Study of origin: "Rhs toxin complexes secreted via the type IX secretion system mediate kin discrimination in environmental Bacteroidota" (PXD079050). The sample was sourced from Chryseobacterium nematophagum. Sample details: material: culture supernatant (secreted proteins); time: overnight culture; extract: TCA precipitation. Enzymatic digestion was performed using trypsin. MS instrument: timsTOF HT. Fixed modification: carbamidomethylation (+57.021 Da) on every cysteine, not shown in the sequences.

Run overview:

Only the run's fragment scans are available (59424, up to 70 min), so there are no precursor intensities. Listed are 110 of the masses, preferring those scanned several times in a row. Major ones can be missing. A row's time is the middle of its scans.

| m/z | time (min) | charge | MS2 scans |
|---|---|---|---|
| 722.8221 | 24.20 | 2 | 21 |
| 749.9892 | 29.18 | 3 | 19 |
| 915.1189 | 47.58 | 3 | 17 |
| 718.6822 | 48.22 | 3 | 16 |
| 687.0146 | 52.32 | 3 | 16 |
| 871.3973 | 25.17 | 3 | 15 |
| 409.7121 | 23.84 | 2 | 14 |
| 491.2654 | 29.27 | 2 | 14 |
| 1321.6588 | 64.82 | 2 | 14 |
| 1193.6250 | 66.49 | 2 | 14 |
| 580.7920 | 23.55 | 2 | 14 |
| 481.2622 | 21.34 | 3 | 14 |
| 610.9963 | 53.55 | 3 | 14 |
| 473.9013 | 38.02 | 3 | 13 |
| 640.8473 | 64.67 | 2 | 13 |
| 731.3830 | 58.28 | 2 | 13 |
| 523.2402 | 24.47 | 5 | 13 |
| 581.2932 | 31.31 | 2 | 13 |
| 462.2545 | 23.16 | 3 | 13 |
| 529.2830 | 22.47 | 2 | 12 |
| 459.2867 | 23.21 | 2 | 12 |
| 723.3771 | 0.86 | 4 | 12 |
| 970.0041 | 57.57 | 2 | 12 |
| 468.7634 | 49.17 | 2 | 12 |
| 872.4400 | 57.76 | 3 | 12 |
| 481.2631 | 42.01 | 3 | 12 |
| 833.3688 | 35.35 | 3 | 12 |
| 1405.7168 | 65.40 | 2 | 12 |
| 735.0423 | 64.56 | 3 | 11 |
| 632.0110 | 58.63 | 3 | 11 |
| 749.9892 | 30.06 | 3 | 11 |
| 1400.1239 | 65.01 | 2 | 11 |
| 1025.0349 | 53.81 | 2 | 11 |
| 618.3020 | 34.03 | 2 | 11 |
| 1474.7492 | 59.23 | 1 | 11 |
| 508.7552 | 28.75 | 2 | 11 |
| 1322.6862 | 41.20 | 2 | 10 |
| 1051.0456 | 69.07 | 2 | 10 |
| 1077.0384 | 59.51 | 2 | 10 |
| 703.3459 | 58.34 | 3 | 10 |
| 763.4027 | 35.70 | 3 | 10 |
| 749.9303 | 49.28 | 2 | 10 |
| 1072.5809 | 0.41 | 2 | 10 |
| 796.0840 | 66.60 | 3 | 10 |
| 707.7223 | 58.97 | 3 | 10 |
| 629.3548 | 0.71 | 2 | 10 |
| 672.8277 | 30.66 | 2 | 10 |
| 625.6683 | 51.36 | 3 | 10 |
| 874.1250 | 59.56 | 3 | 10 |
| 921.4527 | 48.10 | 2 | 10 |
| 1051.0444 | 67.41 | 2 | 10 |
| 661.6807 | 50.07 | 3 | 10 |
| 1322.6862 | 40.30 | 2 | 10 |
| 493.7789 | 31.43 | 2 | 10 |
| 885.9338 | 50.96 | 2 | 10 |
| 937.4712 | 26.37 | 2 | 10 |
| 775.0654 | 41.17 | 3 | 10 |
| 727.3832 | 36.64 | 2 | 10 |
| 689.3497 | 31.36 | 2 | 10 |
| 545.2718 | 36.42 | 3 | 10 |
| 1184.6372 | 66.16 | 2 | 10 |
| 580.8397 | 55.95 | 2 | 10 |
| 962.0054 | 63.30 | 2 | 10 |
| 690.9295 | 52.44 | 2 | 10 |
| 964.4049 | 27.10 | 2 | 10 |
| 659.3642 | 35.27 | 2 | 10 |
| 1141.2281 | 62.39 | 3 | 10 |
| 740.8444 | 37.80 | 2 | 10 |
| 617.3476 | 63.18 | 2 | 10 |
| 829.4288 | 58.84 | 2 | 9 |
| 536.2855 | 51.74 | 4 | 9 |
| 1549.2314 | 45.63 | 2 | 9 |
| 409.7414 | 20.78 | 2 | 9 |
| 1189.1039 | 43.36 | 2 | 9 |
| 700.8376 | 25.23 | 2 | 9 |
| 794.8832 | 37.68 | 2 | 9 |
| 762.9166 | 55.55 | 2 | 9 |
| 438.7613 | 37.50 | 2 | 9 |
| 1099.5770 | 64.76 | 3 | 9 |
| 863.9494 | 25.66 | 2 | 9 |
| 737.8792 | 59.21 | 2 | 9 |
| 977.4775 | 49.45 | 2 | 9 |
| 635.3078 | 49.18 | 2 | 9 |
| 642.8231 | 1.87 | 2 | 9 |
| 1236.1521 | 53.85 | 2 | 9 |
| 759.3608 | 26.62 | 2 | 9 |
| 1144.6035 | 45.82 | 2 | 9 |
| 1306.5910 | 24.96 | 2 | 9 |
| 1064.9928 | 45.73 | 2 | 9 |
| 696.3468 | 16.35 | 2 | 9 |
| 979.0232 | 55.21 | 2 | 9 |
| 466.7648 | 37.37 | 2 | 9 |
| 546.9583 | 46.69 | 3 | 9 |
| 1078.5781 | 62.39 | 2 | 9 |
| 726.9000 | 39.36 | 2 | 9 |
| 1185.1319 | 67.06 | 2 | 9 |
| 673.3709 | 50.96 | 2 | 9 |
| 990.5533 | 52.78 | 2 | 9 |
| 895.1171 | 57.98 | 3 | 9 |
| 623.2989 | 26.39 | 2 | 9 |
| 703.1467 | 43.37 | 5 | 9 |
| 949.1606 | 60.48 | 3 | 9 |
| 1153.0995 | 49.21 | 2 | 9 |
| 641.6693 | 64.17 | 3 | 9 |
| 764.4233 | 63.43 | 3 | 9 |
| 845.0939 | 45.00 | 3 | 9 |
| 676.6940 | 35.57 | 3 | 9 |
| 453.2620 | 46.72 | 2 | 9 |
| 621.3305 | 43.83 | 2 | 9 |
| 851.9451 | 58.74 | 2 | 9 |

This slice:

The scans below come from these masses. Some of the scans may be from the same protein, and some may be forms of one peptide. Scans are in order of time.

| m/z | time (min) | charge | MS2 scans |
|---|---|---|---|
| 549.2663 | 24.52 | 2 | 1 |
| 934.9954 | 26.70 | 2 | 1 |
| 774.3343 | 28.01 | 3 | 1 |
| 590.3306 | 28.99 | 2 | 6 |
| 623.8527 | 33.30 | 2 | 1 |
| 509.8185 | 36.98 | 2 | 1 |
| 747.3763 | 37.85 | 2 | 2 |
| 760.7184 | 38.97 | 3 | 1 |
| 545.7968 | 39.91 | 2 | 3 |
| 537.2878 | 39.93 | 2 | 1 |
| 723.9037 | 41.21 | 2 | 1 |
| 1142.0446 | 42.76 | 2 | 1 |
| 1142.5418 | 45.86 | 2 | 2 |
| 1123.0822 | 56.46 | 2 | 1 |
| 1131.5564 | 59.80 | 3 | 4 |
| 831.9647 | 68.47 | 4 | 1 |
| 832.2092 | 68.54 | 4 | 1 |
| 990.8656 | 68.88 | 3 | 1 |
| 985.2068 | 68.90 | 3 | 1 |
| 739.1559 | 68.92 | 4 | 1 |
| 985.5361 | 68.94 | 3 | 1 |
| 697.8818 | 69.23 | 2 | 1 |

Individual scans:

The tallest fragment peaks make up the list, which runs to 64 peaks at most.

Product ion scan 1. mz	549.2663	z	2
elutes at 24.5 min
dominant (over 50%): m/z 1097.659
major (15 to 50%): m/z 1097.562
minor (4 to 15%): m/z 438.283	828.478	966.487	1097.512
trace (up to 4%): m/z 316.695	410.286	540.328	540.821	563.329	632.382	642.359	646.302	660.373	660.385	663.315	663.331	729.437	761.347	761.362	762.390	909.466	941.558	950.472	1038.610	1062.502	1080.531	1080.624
Identified fragments:
| m/z | ion |
|---|---|
| 663.331 | y5 |
| 762.390 | y6 +V |
| 909.466 | y7 +F |
| 966.487 | y8 +G |
| 646.302 | y5-NH3 |
First choice: MGFVNKMDR - fairly confident
Protein: Elongation factor G (fusA, A0A3M7LG00)

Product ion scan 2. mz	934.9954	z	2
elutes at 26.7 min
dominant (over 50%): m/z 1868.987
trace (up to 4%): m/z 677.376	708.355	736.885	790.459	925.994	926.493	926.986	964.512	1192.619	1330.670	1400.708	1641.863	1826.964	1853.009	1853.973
Identified fragments:
| m/z | ion |
|---|---|
| 708.355 | y6 |
| 964.512 | y9 +AGK |
| 1192.619 | y11 +ID |
| 1400.708 | y13 +AH |
| 1641.863 | y16 +GIA |
| 677.376 | b7 |
| 790.459 | b8 +I |
| 925.994 | p-H2O^2 |
| 926.493 | p-NH3^2 |
| 1868.987 | p |
| 926.986 | p-NH3^2 iso1 |
First choice: NIGIAAHIDAGKTTTTER - fairly confident
Protein: Elongation factor G (fusA, A0A3M7LG00)

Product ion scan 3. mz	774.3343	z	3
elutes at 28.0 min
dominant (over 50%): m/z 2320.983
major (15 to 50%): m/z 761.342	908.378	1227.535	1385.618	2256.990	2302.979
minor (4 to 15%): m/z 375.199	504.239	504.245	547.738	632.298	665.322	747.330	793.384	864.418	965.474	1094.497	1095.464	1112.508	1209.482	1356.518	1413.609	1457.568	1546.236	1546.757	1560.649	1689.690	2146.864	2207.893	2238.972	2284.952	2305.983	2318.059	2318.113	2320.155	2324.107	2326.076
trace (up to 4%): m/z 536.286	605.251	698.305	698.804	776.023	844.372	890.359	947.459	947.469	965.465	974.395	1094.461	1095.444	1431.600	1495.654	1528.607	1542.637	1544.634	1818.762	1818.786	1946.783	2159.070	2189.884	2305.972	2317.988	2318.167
Identified fragments:
| m/z | ion |
|---|---|
| 375.199 | y3 +AER |
| 504.239 | y4 +E |
| 632.298 | y5 +Q |
| 761.342 | y6 +E |
| 908.378 | y7 +M(ox) |
| 1094.461 | y8 +W |
| 547.738 | y8^2 |
| 1209.482 | y9 +D |
| 605.251 | y9^2 |
| 1356.518 | y10 +M(ox) |
| 1457.568 | y11 +T |
| 1528.607 | y12 +A |
| 2207.893 | y19 |
| 536.286 | b5 |
| 665.322 | b6 +E |
| 793.384 | b8 +GA |
| 864.418 | b9 +A |
| 965.465 | b10 +T |
| 1112.508 | b11 +M(ox) |
| 1227.535 | b12 +D |
| 1413.609 | b13 +W |
| 1560.649 | b14 +M(ox) |
| 1689.690 | b15 +E |
| 1946.783 | b17 +QE |
| 2146.864 | b19 +AE |
| 890.359 | y7-H2O |
| 2189.884 | y19-H2O |
| 1095.444 | y19-H2O^2 |
| 947.459 | b10-H2O |
| 1094.497 | b11-H2O |
| 698.305 | b13-H2O^2 |
| 1542.637 | b14-H2O |
| 1385.618 | a13 |
| 2320.983 | p |
| 698.804 | b13-H2O^2 iso1 |
First choice: IGEVHEGAATM(ox)DWM(ox)EQEAER - confident
Protein: Elongation factor G (fusA, A0A3M7LG00)

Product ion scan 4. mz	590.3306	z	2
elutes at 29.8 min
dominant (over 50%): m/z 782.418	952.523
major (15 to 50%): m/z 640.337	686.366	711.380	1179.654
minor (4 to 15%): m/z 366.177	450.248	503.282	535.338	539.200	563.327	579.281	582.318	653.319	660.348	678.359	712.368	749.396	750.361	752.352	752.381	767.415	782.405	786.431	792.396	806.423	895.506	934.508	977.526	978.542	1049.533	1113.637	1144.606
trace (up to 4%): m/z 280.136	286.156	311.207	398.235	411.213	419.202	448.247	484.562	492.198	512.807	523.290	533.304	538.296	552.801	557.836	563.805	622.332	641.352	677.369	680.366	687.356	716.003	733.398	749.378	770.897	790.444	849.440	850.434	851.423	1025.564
Compared with scan 2, the neutral mass is about 689.33 Da lighter. The peaks in common include that scan's b7 and b8. Moved by the same mass: that scan's y11 to 503.282 (y5 here), y13 to 711.380 (y7 here), y16 to 952.523 (y10 here).
Identified fragments:
| m/z | ion |
|---|---|
| 503.282 | y5 |
| 640.337 | y6 +H |
| 711.380 | y7 +A |
| 782.418 | y8 +A |
| 895.506 | y9 +I |
| 448.247 | y9^2 |
| 952.523 | y10 +G |
| 533.304 | y11^2 +I |
| 398.235 | b4 |
| 677.369 | b7 +AAH |
| 790.444 | b8 +I |
| 622.332 | y6-H2O |
| 934.508 | y10-H2O |
| 523.290 | b6-NH3 |
| 660.348 | b7-NH3 |
| 366.177 | internal HID |
First choice: NIGIAAHIDAGK - confident
Protein: Elongation factor G (fusA, A0A3M7LG00)

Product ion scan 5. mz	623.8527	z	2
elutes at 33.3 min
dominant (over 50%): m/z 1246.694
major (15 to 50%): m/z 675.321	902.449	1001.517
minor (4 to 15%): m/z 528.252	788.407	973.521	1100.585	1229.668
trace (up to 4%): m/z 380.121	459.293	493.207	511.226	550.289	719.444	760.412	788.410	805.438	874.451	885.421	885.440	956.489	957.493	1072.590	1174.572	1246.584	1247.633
Identified fragments:
| m/z | ion |
|---|---|
| 459.293 | y4 |
| 719.444 | y6 +FL |
| 528.252 | b5 |
| 675.321 | b6 +F |
| 788.407 | b7 +L |
| 902.449 | b8 +N |
| 1001.517 | b9 +V |
| 1100.585 | b10 +V |
| 511.226 | b5-NH3 |
| 885.421 | b8-NH3 |
| 760.412 | a7 |
| 874.451 | a8 |
| 973.521 | a9 |
| 1072.590 | a10 |
| 1246.694 | p |
First choice: RQGADFLNVVK - confident
Protein: Elongation factor G (fusA, A0A3M7LG00)

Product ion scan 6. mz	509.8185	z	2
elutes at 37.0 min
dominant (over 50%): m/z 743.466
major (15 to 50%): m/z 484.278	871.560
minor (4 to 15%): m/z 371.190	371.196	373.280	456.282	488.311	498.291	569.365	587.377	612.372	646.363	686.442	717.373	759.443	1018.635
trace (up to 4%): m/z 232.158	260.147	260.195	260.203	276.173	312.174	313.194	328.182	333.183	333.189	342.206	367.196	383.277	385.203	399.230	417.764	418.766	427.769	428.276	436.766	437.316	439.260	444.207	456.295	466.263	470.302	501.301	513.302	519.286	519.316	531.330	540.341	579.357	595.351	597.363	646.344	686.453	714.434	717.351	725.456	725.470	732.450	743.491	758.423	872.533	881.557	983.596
Identified fragments:
| m/z | ion |
|---|---|
| 260.195 | y2 +IK |
| 373.280 | y3 +L |
| 488.311 | y4 +D |
| 587.377 | y5 +V |
| 686.442 | y6 +V |
| 743.466 | y7 +G |
| 871.560 | y8 +K |
| 276.173 | b2 +FK |
| 333.189 | b3 +G |
| 531.330 | b5 +VV |
| 646.363 | b6 +D |
| 759.443 | b7 +L |
| 872.533 | b8 +I |
| 436.766 | b8^2 |
| 470.302 | y4-H2O |
| 569.365 | y5-H2O |
| 725.456 | y7-H2O |
| 427.769 | y8-NH3^2 |
| 501.301 | p-NH3^2 |
| 1018.635 | p |
| 371.196 | internal GVVD |
First choice: FKGVVDLIK - confident
Protein: Elongation factor G (fusA, A0A3M7LG00)

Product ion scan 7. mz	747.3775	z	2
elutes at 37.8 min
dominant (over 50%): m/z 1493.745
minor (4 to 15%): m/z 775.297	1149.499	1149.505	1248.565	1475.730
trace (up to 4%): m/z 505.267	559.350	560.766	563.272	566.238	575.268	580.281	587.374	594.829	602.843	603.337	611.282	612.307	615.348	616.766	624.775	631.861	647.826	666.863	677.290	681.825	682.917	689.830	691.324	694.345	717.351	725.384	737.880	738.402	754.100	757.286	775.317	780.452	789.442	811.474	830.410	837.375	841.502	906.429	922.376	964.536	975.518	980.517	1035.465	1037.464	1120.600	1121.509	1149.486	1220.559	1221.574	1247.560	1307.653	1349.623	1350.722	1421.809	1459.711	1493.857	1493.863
Compared with scan 5, the neutral mass is about 247.05 Da heavier. Moved by the same mass: that scan's b5 to 775.297 (b7 here), b6 to 922.376 (b8 here), b7 to 1035.465 (b9 here), b8 to 1149.499 (b10 here), b9 to 1248.565 (b11 here).
Identified fragments:
| m/z | ion |
|---|---|
| 775.297 | b7 |
| 922.376 | b8 +F |
| 1035.465 | b9 +L |
| 1149.499 | b10 +N |
| 1248.565 | b11 +V |
| 757.286 | b7-H2O |
| 566.238 | b10-H2O^2 |
| 1121.509 | a10 |
| 1493.745 | p |
First choice: MDRQ(deam)GADFLNVVK - tentative
Protein: Elongation factor G (fusA, A0A3M7LG00), if the peptide is right

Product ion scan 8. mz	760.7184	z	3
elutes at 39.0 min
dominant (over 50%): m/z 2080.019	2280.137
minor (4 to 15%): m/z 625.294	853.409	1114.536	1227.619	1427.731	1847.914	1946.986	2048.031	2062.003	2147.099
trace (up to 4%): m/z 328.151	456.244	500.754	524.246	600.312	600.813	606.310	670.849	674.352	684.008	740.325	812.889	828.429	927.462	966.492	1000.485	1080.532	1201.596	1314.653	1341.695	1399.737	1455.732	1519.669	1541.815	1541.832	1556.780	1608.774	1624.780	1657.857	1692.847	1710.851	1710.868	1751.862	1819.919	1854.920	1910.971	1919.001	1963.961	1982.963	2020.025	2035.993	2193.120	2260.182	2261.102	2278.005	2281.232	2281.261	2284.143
Identified fragments:
| m/z | ion |
|---|---|
| 524.246 | y5 |
| 625.294 | y6 +T |
| 740.325 | y7 +D |
| 853.409 | y8 +I |
| 966.492 | y9 +I |
| 1080.532 | y10 +N |
| 1227.619 | y11 +F |
| 1624.780 | y14 +PYH |
| 812.889 | y14^2 |
| 1982.963 | y17 +ETK |
| 2080.019 | y18 +P |
| 2193.120 | y19 +L |
| 600.813 | b10^2 |
| 1314.653 | b11 +N |
| 1427.731 | b12 +I |
| 828.429 | b14^2 +ID |
| 1910.971 | b17 +TPG |
| 2048.031 | b18 +H |
| 2147.099 | b19 +V |
| 2062.003 | y18-H2O |
| 1399.737 | a12 |
| 2020.025 | a18 |
| 2280.137 | p |
| 328.151 | internal PET |
| 456.244 | internal PETK |
First choice: SLPETKPYHFNIIDTPGHVD - confident
Protein: Elongation factor G (fusA, A0A3M7LG00)

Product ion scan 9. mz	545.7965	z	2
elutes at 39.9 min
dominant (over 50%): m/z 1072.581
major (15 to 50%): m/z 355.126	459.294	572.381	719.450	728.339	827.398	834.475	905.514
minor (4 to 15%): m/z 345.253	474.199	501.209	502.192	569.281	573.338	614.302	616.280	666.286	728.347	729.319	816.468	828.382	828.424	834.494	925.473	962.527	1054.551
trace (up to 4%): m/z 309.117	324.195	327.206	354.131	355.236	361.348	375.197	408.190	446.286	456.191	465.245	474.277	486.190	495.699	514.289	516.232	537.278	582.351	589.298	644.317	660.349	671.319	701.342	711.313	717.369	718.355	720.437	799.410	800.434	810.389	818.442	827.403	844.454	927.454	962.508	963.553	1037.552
Identified fragments:
| m/z | ion |
|---|---|
| 345.253 | y3 +VVK |
| 459.294 | y4 +N |
| 572.381 | y5 +L |
| 719.450 | y6 +F |
| 834.475 | y7 +D |
| 905.514 | y8 +A |
| 962.527 | y9 +G |
| 816.468 | y7-H2O |
| 355.126 | b4-NH3 |
| 501.209 | b5-H2O |
| 502.192 | b5-NH3 |
| 614.302 | b6-H2O |
| 728.339 | b7-H2O |
| 729.319 | b7-NH3 |
| 827.403 | b8-H2O |
| 828.382 | b8-NH3 |
| 927.454 | b9-NH3 |
| 327.206 | internal LNV |
| 474.277 | internal FLNV |
First choice: QGADFLNVVK - confident
Protein: Elongation factor G (fusA, A0A3M7LG00)

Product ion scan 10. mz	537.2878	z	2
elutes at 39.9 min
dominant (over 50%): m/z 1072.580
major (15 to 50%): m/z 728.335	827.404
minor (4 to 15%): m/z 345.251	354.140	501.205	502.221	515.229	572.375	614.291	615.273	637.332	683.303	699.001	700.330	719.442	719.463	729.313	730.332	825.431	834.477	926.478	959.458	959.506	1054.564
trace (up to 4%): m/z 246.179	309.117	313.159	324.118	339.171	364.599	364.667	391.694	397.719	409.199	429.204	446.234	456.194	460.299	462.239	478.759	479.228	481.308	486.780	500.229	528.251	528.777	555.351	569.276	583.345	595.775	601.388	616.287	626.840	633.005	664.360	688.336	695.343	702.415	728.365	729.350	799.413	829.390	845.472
Relative to scan 9, the neutral mass is about 17.02 Da lighter. Shared peaks include that scan's y3, y5, y6 and y7.
Identified fragments:
| m/z | ion |
|---|---|
| 246.179 | y2 +VK |
| 345.251 | y3 +V |
| 572.375 | y5 +LN |
| 719.442 | y6 +F |
| 834.477 | y7 +D |
| 615.273 | b6 |
| 729.313 | b7 +N |
| 555.351 | y5-NH3 |
| 702.415 | y6-NH3 |
| 528.777 | p-NH3^2 |
First choice: (pyro)-QGADFLNVVK - fairly confident
Protein: Elongation factor G (fusA, A0A3M7LG00)

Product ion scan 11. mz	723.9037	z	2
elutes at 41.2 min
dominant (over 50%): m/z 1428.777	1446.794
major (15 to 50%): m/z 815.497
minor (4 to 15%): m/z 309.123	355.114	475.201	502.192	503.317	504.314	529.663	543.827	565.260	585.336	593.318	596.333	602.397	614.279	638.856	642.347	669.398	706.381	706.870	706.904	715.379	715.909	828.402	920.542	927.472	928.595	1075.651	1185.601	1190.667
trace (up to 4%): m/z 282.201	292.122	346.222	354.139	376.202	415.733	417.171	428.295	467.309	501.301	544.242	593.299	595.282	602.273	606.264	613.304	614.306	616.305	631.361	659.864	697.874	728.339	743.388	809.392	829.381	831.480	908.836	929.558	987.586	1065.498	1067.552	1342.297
Compared with scan 9, this peptide measures about 356.21 Da heavier. Shifted by that mass: scan 9's y4 to 815.497 (y7 here), y5 to 928.595 (y8 here), y6 to 1075.651 (y9 here), y7 to 1190.667 (y10 here).
Identified fragments:
| m/z | ion |
|---|---|
| 503.317 | y4 |
| 602.397 | y5 +V |
| 815.497 | y7 +NV |
| 928.595 | y8 +L |
| 1075.651 | y9 +F |
| 1190.667 | y10 +D |
| 631.361 | y11^2 +A |
| 659.864 | y12^2 +G |
| 354.139 | b4-H2O |
| 502.192 | b5-NH3 |
| 614.306 | b6-H2O |
| 728.339 | b7-H2O |
| 828.402 | b8-NH3 |
| 927.472 | b9-NH3 |
| 642.347 | b12-NH3^2 |
| 715.379 | p-NH3^2 |
| 1446.794 | p |
First choice: QGADFLNVVKQ(deam)VK - leaning
Protein: Elongation factor G (fusA, A0A3M7LG00), if the peptide is right

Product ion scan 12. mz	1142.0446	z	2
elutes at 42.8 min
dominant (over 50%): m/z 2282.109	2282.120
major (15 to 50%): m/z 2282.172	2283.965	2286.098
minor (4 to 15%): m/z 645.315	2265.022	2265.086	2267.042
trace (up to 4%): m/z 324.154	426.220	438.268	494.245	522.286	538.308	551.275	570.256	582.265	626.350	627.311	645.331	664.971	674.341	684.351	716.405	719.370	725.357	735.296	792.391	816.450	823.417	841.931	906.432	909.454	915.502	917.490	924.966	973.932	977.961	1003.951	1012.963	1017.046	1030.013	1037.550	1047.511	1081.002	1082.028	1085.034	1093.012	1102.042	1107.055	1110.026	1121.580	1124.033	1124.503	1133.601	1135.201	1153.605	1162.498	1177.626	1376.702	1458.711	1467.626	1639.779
Identified fragments:
| m/z | ion |
|---|---|
| 645.315 | y6 |
| 792.391 | y7 +F |
| 906.432 | y8 +N |
| 1467.626 | y12 |
| 816.450 | b9 |
| 917.490 | b10 +T |
| 627.311 | y6-H2O |
| 626.350 | b7-H2O |
First choice: GITITSAATTCNWNFPTDQGK - fairly confident
Protein: Elongation factor G (fusA, A0A3M7LG00)

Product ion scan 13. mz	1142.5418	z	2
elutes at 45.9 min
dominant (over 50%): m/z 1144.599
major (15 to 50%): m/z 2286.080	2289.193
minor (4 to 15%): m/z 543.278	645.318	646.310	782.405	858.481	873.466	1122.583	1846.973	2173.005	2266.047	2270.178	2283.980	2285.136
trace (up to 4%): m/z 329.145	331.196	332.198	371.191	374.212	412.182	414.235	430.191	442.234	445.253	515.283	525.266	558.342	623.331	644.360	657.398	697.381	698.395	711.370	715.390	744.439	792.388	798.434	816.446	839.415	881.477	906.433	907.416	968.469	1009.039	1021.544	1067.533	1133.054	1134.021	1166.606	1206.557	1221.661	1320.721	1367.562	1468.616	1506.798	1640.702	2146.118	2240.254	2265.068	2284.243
Relative to scan 12, the neutral mass is about 0.99 Da heavier. Shared peaks include scan 12's b9, y6 and y7. Shifted by that mass: scan 12's y8 to 907.416, y12 to 1468.616.
Identified fragments:
| m/z | ion |
|---|---|
| 332.198 | y3 +QGK |
| 645.318 | y6 +PTD |
| 792.388 | y7 +F |
| 907.416 | y8 +N(deam) |
| 1367.562 | y11 +CNW |
| 1468.616 | y12 +T |
| 1640.702 | y14 +AT |
| 644.360 | b7 |
| 715.390 | b8 +A |
| 816.446 | b9 +T |
| 430.191 | y4-NH3 |
| 697.381 | b8-H2O |
| 798.434 | b9-H2O |
| 1134.021 | p-NH3^2 |
First choice: GITITSAATTCNWN(deam)FPTDQGK - tentative; or GITITSAATTCN(deam)WNFPTDQGK - doubtful
The peaks do not settle the modification site.
Protein: Elongation factor G (fusA, A0A3M7LG00)

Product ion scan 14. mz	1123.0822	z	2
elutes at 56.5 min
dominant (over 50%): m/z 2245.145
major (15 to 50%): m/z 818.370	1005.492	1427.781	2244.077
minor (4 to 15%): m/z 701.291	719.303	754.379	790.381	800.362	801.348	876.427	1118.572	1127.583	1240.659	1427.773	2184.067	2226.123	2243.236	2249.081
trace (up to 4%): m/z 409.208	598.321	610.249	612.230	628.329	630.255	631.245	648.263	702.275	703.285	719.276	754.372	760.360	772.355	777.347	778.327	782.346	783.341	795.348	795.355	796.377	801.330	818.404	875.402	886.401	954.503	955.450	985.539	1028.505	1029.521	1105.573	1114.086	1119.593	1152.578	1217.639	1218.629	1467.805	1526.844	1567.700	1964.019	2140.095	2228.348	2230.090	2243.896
Identified fragments:
| m/z | ion |
|---|---|
| 409.208 | y3 +DFK |
| 795.355 | y7 |
| 1005.492 | y9 +PI |
| 1118.572 | y10 +L |
| 1217.639 | y11 +V |
| 1427.781 | y13 +PI |
| 1526.844 | y14 +V |
| 648.263 | b6 |
| 719.303 | b7 +A |
| 818.370 | b8 +V |
| 1028.505 | b10 +PI |
| 1127.583 | b11 +V |
| 1240.659 | b12 +L |
| 777.347 | y7-H2O |
| 778.327 | y7-NH3 |
| 630.255 | b6-H2O |
| 631.245 | b6-NH3 |
| 701.291 | b7-H2O |
| 702.275 | b7-NH3 |
| 754.372 | b8-CH4SO |
| 800.362 | b8-H2O |
| 801.348 | b8-NH3 |
| 2245.145 | p |
First choice: EM(ox)LGSNAVPIVLPIGAEEDFK - fairly confident
Protein: Elongation factor G (fusA, A0A3M7LG00)

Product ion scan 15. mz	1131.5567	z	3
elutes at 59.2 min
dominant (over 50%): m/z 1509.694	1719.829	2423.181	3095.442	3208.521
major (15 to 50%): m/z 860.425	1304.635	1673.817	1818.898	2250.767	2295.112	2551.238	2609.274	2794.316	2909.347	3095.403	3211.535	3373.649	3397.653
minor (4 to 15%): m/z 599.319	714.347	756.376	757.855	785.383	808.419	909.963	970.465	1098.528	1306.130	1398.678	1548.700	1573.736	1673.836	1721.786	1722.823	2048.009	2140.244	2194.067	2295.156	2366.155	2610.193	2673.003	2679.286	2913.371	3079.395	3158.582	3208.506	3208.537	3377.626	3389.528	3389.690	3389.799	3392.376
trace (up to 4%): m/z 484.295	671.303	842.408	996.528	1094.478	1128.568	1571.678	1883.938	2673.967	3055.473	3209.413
Identified fragments:
| m/z | ion |
|---|---|
| 808.419 | y6 |
| 1509.694 | y12 |
| 1719.829 | y14 +PI |
| 860.425 | y14^2 |
| 1818.898 | y15 +V |
| 909.963 | y15^2 |
| 2194.067 | y18 +FEV |
| 2295.112 | y19 +T |
| 2366.155 | y20 +A |
| 2423.181 | y21 +G |
| 2551.238 | y22 +Q |
| 1304.635 | y23^2 +G |
| 2679.286 | y24 +A |
| 2794.316 | y25 +D |
| 2909.347 | y26 +D |
| 3095.442 | y27 +W |
| 3208.521 | y28 +I |
| 484.295 | b4 |
| 599.319 | b5 +D |
| 714.347 | b6 +D |
| 785.383 | b7 +A |
| 842.408 | b8 +G |
| 970.465 | b9 +Q |
| 1098.528 | b11 +GA |
| 1673.817 | b16 |
| 1883.938 | b18 +PI |
| 3055.473 | b28 |
| 1398.678 | b26-NH3^2 |
First choice: AIIWDDAGQGATFEVVPIPDDMKDEVLEYR - confident
Protein: Elongation factor G (fusA, A0A3M7LG00)

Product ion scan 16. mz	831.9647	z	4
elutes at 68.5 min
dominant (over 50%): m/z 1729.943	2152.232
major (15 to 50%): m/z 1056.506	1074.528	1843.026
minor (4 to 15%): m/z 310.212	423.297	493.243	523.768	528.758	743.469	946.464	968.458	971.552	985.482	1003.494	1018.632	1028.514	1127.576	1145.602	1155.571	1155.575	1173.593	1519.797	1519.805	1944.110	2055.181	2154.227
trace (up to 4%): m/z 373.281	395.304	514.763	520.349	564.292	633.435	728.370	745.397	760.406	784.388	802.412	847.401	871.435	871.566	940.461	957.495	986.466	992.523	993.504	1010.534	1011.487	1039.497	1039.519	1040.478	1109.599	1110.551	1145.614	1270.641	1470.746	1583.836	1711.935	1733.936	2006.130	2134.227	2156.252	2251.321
Compared with scan 6, this peptide measures about 2306.21 Da heavier. The peaks in common include that scan's y3, y7 and y8.
Identified fragments:
| m/z | ion |
|---|---|
| 373.281 | y3 +LIK |
| 743.469 | y7 |
| 871.566 | y8 +K |
| 1018.632 | y9 +F |
| 1519.797 | y14 |
| 760.406 | y14^2 |
| 1729.943 | y16 +PI |
| 1843.026 | y17 +L |
| 971.552 | y18^2 +V |
| 2055.181 | y19 +I |
| 2152.232 | y20 +P |
| 745.397 | b6 |
| 802.412 | b7 +G |
| 1003.494 | b9 +SN |
| 1074.528 | b10 +A |
| 1173.593 | b11 +V |
| 1270.641 | b12 +P |
| 1711.935 | y16-H2O |
| 2134.227 | y20-H2O |
| 728.370 | b6-NH3 |
| 871.435 | b8-H2O |
| 985.482 | b9-H2O |
| 986.466 | b9-NH3 |
| 493.243 | b9-H2O^2 |
| 1010.534 | b10-CH4SO |
| 528.758 | b10-H2O^2 |
| 1109.599 | b11-CH4SO |
| 1145.602 | a11 |
| 310.212 | internal VPI |
| 423.297 | internal PIVL |
| 520.349 | internal PIVLP |
| 633.435 | internal PIVLPI |
First choice: QVKEM(ox)LGSNAVPIVLPIGAEEDFKGVVDLIK - fairly confident
Protein: Elongation factor G (fusA, A0A3M7LG00)

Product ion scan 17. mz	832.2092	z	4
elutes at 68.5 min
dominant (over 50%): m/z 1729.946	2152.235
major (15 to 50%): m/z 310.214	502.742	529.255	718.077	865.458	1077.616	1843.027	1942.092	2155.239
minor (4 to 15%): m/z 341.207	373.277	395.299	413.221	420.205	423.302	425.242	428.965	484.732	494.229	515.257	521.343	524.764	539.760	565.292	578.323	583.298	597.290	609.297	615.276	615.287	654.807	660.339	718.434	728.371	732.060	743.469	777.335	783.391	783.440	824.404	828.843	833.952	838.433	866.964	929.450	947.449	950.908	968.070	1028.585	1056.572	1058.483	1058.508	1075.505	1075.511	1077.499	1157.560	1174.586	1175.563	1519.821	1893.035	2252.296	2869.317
Identified fragments:
| m/z | ion |
|---|---|
| 373.277 | y3 +LIK |
| 743.469 | y7 |
| 1519.821 | y14 |
| 1729.946 | y16 +PI |
| 1843.027 | y17 +L |
| 1942.092 | y18 +V |
| 2152.235 | y20 +PI |
| 718.077 | y20^3 |
| 502.742 | b9^2 |
| 1075.511 | b10 +A |
| 1174.586 | b11 +V |
| 615.276 | b5-NH3 |
| 728.371 | b6-NH3 |
| 494.229 | b9-NH3^2 |
| 1058.483 | b10-NH3 |
| 529.255 | b10-H2O^2 |
| 1157.560 | b11-NH3 |
| 310.214 | internal VPI |
| 597.290 | internal PIGAEE |
First choice: QVKEM(ox)LGSN(deam)AVPIVLPIGAEEDFKGVVDLIK - tentative; or Q(deam)VKEM(ox)LGSNAVPIVLPIGAEEDFKGVVDLIK - doubtful
The peaks do not settle the modification site.
Protein: Elongation factor G (fusA, A0A3M7LG00)

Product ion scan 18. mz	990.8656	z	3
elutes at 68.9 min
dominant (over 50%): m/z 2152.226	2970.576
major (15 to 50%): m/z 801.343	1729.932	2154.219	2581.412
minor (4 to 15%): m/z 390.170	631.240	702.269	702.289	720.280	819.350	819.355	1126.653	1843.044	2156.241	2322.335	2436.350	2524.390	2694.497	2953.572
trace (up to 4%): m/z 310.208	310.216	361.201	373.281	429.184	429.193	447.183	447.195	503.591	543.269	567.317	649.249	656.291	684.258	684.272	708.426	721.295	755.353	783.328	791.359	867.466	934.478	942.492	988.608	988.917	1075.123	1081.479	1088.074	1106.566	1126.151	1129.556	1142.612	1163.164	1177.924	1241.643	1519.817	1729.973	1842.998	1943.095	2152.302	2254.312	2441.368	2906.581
Compared with scan 16, the neutral mass is about 354.25 Da lighter. Recurring here: scan 16's y3, y16 and y20. Moved by the same mass: scan 16's b9 to 649.249 (b6 here), b10 to 720.280 (b7 here), b11 to 819.355 (b8 here).
Identified fragments:
| m/z | ion |
|---|---|
| 373.281 | y3 +LIK |
| 1729.932 | y16 |
| 2152.226 | y20 |
| 1126.151 | y21^2 +V |
| 2322.335 | y22 +A |
| 2524.390 | y24 +SN(deam) |
| 2581.412 | y25 +G |
| 2694.497 | y26 +L |
| 390.170 | b3 +EM(ox)L |
| 447.195 | b4 +G |
| 649.249 | b6 +SN(deam) |
| 720.280 | b7 +A |
| 819.355 | b8 +V |
| 1241.643 | b12 |
| 429.184 | b4-H2O |
| 631.240 | b6-H2O |
| 656.291 | b7-CH4SO |
| 755.353 | b8-CH4SO |
| 801.343 | b8-H2O |
| 791.359 | a8 |
| 2970.576 | p |
| 1126.653 | y21^2 iso1 |
First choice: EM(ox)LGSN(deam)AVPIVLPIGAEEDFKGVVDLIK - fairly confident
Protein: Elongation factor G (fusA, A0A3M7LG00)

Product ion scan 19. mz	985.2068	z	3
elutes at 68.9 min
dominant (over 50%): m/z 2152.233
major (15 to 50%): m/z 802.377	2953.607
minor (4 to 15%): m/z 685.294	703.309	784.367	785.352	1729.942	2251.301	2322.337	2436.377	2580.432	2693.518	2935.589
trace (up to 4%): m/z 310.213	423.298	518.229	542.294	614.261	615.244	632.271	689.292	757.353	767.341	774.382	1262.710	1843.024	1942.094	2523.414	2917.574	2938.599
Compared with scan 18, this peptide measures about 16.98 Da lighter. The peaks in common include that scan's y16, y20 and y22. Shifted by that mass: scan 18's b6 to 632.271, b7 to 703.309, b8 to 802.377.
Identified fragments:
| m/z | ion |
|---|---|
| 1262.710 | y11 |
| 1729.942 | y16 |
| 1843.024 | y17 +L |
| 1942.094 | y18 +V |
| 2152.233 | y20 +PI |
| 2251.301 | y21 +V |
| 2322.337 | y22 +A |
| 2436.377 | y23 +N |
| 2523.414 | y24 +S |
| 2580.432 | y25 +G |
| 2693.518 | y26 +L |
| 518.229 | b5 |
| 632.271 | b6 +N |
| 703.309 | b7 +A |
| 802.377 | b8 +V |
| 614.261 | b6-H2O |
| 615.244 | b6-NH3 |
| 685.294 | b7-H2O |
| 784.367 | b8-H2O |
| 785.352 | b8-NH3 |
| 774.382 | a8 |
| 2953.607 | p |
| 310.213 | internal VPI |
| 423.298 | internal PIVL |
First choice: EMLGSNAVPIVLPIGAEEDFKGVVDLIK - fairly confident
Protein: Elongation factor G (fusA, A0A3M7LG00)

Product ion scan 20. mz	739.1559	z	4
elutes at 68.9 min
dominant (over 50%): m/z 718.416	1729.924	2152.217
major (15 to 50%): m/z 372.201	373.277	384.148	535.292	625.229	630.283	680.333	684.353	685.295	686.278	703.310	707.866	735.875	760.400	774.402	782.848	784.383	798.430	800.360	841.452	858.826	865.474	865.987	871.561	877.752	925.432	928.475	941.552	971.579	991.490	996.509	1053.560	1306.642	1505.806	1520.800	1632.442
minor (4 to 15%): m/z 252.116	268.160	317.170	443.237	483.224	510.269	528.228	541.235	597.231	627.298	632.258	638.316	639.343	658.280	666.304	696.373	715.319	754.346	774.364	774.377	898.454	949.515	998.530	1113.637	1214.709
Same neutral mass as scan 19, at another charge and at about the same time. The peaks in common include scan 19's b7, y16 and y20.
Identified fragments:
| m/z | ion |
|---|---|
| 373.277 | y3 +LIK |
| 871.561 | y8 |
| 696.373 | y12^2 |
| 760.400 | y14^2 +GA |
| 1729.924 | y16 +PI |
| 865.474 | y16^2 |
| 2152.217 | y20 |
| 703.310 | b7 |
| 685.295 | b7-H2O |
| 686.278 | b7-NH3 |
First choice: EMLGSNAVPIVLPIGAEEDFKGVVDLIK - fairly confident
Protein: Elongation factor G (fusA, A0A3M7LG00)

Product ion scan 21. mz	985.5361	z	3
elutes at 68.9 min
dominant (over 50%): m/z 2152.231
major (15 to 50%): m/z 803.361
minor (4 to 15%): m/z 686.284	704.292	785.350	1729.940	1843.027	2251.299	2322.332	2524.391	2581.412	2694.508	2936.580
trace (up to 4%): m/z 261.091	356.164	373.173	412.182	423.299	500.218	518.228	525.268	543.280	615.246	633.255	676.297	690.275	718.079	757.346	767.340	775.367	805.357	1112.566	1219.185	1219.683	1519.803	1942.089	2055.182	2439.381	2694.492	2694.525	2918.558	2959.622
Compared with scan 19, this peptide measures about 0.99 Da heavier. Shared peaks include that scan's b5, y16, y17, y18, y20, y21 and y22. Shifted by that mass: that scan's b6 to 633.255, b7 to 704.292, b8 to 803.361, y24 to 2524.391, y25 to 2581.412.
Identified fragments:
| m/z | ion |
|---|---|
| 1519.803 | y14 |
| 1729.940 | y16 +PI |
| 1843.027 | y17 +L |
| 1942.089 | y18 +V |
| 2055.182 | y19 +I |
| 2152.231 | y20 +P |
| 2251.299 | y21 +V |
| 2322.332 | y22 +A |
| 1219.185 | y23^2 +N(deam) |
| 2524.391 | y24 +S |
| 2581.412 | y25 +G |
| 2694.492 | y26 +L |
| 261.091 | b2 +EM |
| 518.228 | b5 +LGS |
| 633.255 | b6 +N(deam) |
| 704.292 | b7 +A |
| 803.361 | b8 +V |
| 1112.566 | b11 +PIV |
| 356.164 | b3-H2O |
| 500.218 | b5-H2O |
| 615.246 | b6-H2O |
| 686.284 | b7-H2O |
| 785.350 | b8-H2O |
| 676.297 | a7 |
| 775.367 | a8 |
| 373.173 | internal LGSN(deam) |
| 423.299 | internal PIVL |
| 1219.683 | y23^2 iso1 |
First choice: EMLGSN(deam)AVPIVLPIGAEEDFKGVVDLIK - fairly confident
Protein: Elongation factor G (fusA, A0A3M7LG00)

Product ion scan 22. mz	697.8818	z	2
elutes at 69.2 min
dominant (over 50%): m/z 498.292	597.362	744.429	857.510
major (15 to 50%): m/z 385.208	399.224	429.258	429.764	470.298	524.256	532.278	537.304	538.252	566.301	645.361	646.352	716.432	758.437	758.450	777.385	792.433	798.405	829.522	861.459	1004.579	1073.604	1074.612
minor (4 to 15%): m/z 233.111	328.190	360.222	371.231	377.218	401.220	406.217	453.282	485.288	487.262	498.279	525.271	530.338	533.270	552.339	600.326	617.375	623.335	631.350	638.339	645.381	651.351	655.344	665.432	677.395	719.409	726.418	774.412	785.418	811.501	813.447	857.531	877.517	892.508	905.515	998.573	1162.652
Identified fragments:
| m/z | ion |
|---|---|
| 233.111 | y2 +VD |
| 538.252 | y5 +FSA |
| 798.405 | y7 +FL |
| 328.190 | b3 +VLD |
| 385.208 | b4 +G |
| 498.292 | b5 +L |
| 597.362 | b6 +V |
| 744.429 | b7 +F |
| 857.510 | b8 +L |
| 1004.579 | b9 +F |
| 1162.652 | b11 +SA |
| 726.418 | b7-H2O |
| 1073.604 | b10-H2O |
| 470.298 | a5 |
| 716.432 | a7 |
| 829.522 | a8 |
| 399.224 | internal LDGL |
First choice: VLDGLVFLFSAVD - confident
Protein: Elongation factor G (fusA, A0A3M7LG00)

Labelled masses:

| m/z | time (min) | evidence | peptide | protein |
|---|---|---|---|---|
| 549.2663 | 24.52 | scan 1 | MGFVNKMDR | fusA |
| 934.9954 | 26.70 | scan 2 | NIGIAAHIDAGKTTTTER | fusA |
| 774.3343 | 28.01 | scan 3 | IGEVHEGAATM(ox)DWM(ox)EQEAER | fusA |
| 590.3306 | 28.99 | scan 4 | NIGIAAHIDAGK | fusA |
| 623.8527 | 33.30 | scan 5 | RQGADFLNVVK | fusA |
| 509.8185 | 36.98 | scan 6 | FKGVVDLIK | fusA |
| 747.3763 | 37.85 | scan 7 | MDRQ(deam)GADFLNVVK (uncertain) | fusA, if the peptide is right |
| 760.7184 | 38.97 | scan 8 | SLPETKPYHFNIIDTPGHVD | fusA |
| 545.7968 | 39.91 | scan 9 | QGADFLNVVK | fusA |
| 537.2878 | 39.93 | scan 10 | (pyro)-QGADFLNVVK | fusA |
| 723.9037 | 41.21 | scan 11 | QGADFLNVVKQ(deam)VK (uncertain) | fusA, if the peptide is right |
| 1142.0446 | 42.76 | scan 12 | GITITSAATTCNWNFPTDQGK | fusA |
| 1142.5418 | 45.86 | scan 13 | GITITSAATTCNWN(deam)FPTDQGK (site uncertain) | fusA |
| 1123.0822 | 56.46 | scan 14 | EM(ox)LGSNAVPIVLPIGAEEDFK | fusA |
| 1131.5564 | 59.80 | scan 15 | AIIWDDAGQGATFEVVPIPDDMKDEVLEYR | fusA |
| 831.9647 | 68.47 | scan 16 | QVKEM(ox)LGSNAVPIVLPIGAEEDFKGVVDLIK | fusA |
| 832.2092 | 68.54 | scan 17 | QVKEM(ox)LGSN(deam)AVPIVLPIGAEEDFKGVVDLIK (site uncertain) | fusA |
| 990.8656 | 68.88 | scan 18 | EM(ox)LGSN(deam)AVPIVLPIGAEEDFKGVVDLIK | fusA |
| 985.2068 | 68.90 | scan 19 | EMLGSNAVPIVLPIGAEEDFKGVVDLIK | fusA |
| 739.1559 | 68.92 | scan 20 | EMLGSNAVPIVLPIGAEEDFKGVVDLIK | fusA |
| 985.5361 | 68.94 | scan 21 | EMLGSN(deam)AVPIVLPIGAEEDFKGVVDLIK | fusA |
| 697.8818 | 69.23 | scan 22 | VLDGLVFLFSAVD | fusA |

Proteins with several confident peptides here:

- Scans 1, 2, 3, 4, 5, 6, 8, 9, 10, 12, 13, 14, 15, 16, 17, 18, 19, 20, 21 and 22: 14 peptides of Elongation factor G (fusA, A0A3M7LG00). These scans cover residues 10-27, 38-98, 109-121, 142-191 and 194-223 of its 705 residues. Scans 7 and 11 may belong here too.